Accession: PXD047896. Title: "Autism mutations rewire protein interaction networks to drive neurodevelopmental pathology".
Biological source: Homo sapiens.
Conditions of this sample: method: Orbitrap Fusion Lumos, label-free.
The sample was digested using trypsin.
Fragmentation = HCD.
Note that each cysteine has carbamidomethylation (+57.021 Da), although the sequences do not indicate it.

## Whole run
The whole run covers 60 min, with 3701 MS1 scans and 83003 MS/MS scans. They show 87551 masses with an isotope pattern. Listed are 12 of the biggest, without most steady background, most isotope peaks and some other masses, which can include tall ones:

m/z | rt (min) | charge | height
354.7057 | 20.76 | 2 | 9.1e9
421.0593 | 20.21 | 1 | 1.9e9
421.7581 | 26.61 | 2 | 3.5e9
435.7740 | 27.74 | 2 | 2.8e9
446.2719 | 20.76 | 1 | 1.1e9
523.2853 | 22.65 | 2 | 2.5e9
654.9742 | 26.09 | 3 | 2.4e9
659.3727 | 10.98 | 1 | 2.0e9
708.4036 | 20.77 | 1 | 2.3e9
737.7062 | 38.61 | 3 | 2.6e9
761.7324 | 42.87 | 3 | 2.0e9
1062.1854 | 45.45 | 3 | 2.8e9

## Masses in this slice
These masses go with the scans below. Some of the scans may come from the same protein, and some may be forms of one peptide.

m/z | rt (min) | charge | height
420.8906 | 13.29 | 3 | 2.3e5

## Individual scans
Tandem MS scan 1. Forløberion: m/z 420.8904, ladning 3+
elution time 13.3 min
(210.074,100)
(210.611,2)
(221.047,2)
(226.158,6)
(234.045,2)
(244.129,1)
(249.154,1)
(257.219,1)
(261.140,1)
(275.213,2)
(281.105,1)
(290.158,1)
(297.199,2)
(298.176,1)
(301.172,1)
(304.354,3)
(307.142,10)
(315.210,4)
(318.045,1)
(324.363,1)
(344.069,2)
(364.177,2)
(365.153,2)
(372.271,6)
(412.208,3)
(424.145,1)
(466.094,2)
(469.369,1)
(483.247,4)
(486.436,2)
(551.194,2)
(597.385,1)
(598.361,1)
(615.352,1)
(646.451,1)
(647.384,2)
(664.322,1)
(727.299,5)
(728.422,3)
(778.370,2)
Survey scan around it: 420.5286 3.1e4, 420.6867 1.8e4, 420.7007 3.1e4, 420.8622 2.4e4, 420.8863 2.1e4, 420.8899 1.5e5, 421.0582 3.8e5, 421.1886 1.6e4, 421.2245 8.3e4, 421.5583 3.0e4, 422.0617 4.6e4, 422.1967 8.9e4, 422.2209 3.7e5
Interpreted peaks:
y2+: 275.213
y3+: 372.271
y5+: 615.352
b4+: 412.208
b5+: 483.247
Call: KGEPAYENPKK (fairly high)
Protein: Autism susceptibility gene 2 protein (AUTS2, Q8WXX7)

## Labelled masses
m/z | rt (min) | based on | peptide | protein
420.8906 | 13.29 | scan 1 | KGEPAYENPKK | AUTS2